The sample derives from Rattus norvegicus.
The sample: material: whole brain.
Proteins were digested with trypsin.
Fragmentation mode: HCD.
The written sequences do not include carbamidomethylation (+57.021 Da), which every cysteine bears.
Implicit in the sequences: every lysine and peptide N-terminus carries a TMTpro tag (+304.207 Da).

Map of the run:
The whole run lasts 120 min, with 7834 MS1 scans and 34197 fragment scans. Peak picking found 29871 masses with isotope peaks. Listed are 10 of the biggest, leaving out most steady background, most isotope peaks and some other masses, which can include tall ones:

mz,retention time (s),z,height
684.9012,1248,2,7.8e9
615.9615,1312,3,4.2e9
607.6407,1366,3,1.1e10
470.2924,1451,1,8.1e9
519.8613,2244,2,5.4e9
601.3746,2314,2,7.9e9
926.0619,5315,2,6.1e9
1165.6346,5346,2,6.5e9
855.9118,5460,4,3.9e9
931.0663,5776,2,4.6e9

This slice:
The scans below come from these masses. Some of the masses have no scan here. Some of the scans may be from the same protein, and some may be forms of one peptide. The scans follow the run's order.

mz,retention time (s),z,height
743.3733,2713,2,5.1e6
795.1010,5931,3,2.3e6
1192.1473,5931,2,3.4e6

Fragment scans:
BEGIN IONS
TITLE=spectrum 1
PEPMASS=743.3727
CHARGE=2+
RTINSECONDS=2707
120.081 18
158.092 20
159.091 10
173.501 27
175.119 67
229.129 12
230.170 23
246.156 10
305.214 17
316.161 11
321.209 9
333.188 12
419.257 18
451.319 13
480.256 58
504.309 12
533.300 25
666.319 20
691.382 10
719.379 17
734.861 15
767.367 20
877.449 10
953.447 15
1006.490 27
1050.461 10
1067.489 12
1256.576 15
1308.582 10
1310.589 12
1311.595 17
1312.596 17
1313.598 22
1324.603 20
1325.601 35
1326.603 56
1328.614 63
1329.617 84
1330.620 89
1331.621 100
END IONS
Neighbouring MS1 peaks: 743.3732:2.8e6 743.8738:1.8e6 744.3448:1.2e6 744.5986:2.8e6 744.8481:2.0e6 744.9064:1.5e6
Ion assignments: 175.119: y1+ +R | 246.156: y2+ +A | 333.188: y3+ +S | 480.256: y4+ +F | 666.319: y6+ +GE | 767.367: y7+ +T | 953.447: y8+ +W | 1067.489: y9+ +N | 419.257: b1+ +N | 533.300: b2+ +N | 719.379: b3+ +W | 877.449: b5+ +TG | 1006.490: b6+ +E | 158.092: y1-NH3+ | 229.129: y2-NH3+ | 316.161: y3-NH3+ | 1050.461: y9-NH3+ | 691.382: a3+ | 734.861: p-NH3++ | 120.081: F immonium | 159.091: W immonium | 305.214: whole tag
First choice: NNWTGEFSAR
ID confidence: very strong
Source protein: BRISC and BRCA1-A complex member 2 (Babam2, Q6P7Q1)

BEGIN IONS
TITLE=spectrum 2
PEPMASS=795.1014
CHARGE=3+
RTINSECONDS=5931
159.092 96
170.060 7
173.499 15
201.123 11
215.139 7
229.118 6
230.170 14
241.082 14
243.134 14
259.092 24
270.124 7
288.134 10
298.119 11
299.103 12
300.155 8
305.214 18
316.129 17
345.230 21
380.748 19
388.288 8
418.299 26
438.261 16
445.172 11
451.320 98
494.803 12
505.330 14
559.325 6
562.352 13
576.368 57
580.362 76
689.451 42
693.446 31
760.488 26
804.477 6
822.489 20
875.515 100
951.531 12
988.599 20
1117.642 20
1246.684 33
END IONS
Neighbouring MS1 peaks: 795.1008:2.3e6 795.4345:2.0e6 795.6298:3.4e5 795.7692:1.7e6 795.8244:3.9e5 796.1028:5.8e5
Ion assignments: 451.320: y1+ +K | 580.362: y2+ +E | 693.446: y3+ +L | 822.489: y4+ +E | 951.531: y5+ +E | 418.299: b1+ +L | 505.330: b2+ +S | 576.368: b3+ +A | 689.451: b4+ +L | 760.488: b5+ +A | 875.515: b6+ +D | 988.599: b7+ +L | 1117.642: b8+ +E | 1246.684: b9+ +E | 562.352: y2-H2O+ | 804.477: y4-H2O+ | 201.123: int. DL-CO | 215.139: int. LE-CO | 229.118: int. DL | 241.082: int. EE-H2O | 243.134: int. LE | 259.092: int. EE | 288.134: int. EW-CO | 298.119: int. EW-H2O | 300.155: int. LAD | 316.129: int. EW | 445.172: int. EEW | 159.092: W immonium | 305.214: whole tag
First choice: LSALADLEEWEELEK
ID confidence: very strong
Source protein: Vacuolar protein sorting-associated protein 16 homolog (Vps16, A6HQ90)

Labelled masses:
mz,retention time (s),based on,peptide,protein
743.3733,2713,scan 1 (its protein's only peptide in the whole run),NNWTGEFSAR,Babam2 (rests on one peptide)
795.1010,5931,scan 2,LSALADLEEWEELEK,Vps16
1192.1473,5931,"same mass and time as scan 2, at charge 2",LSALADLEEWEELEK,Vps16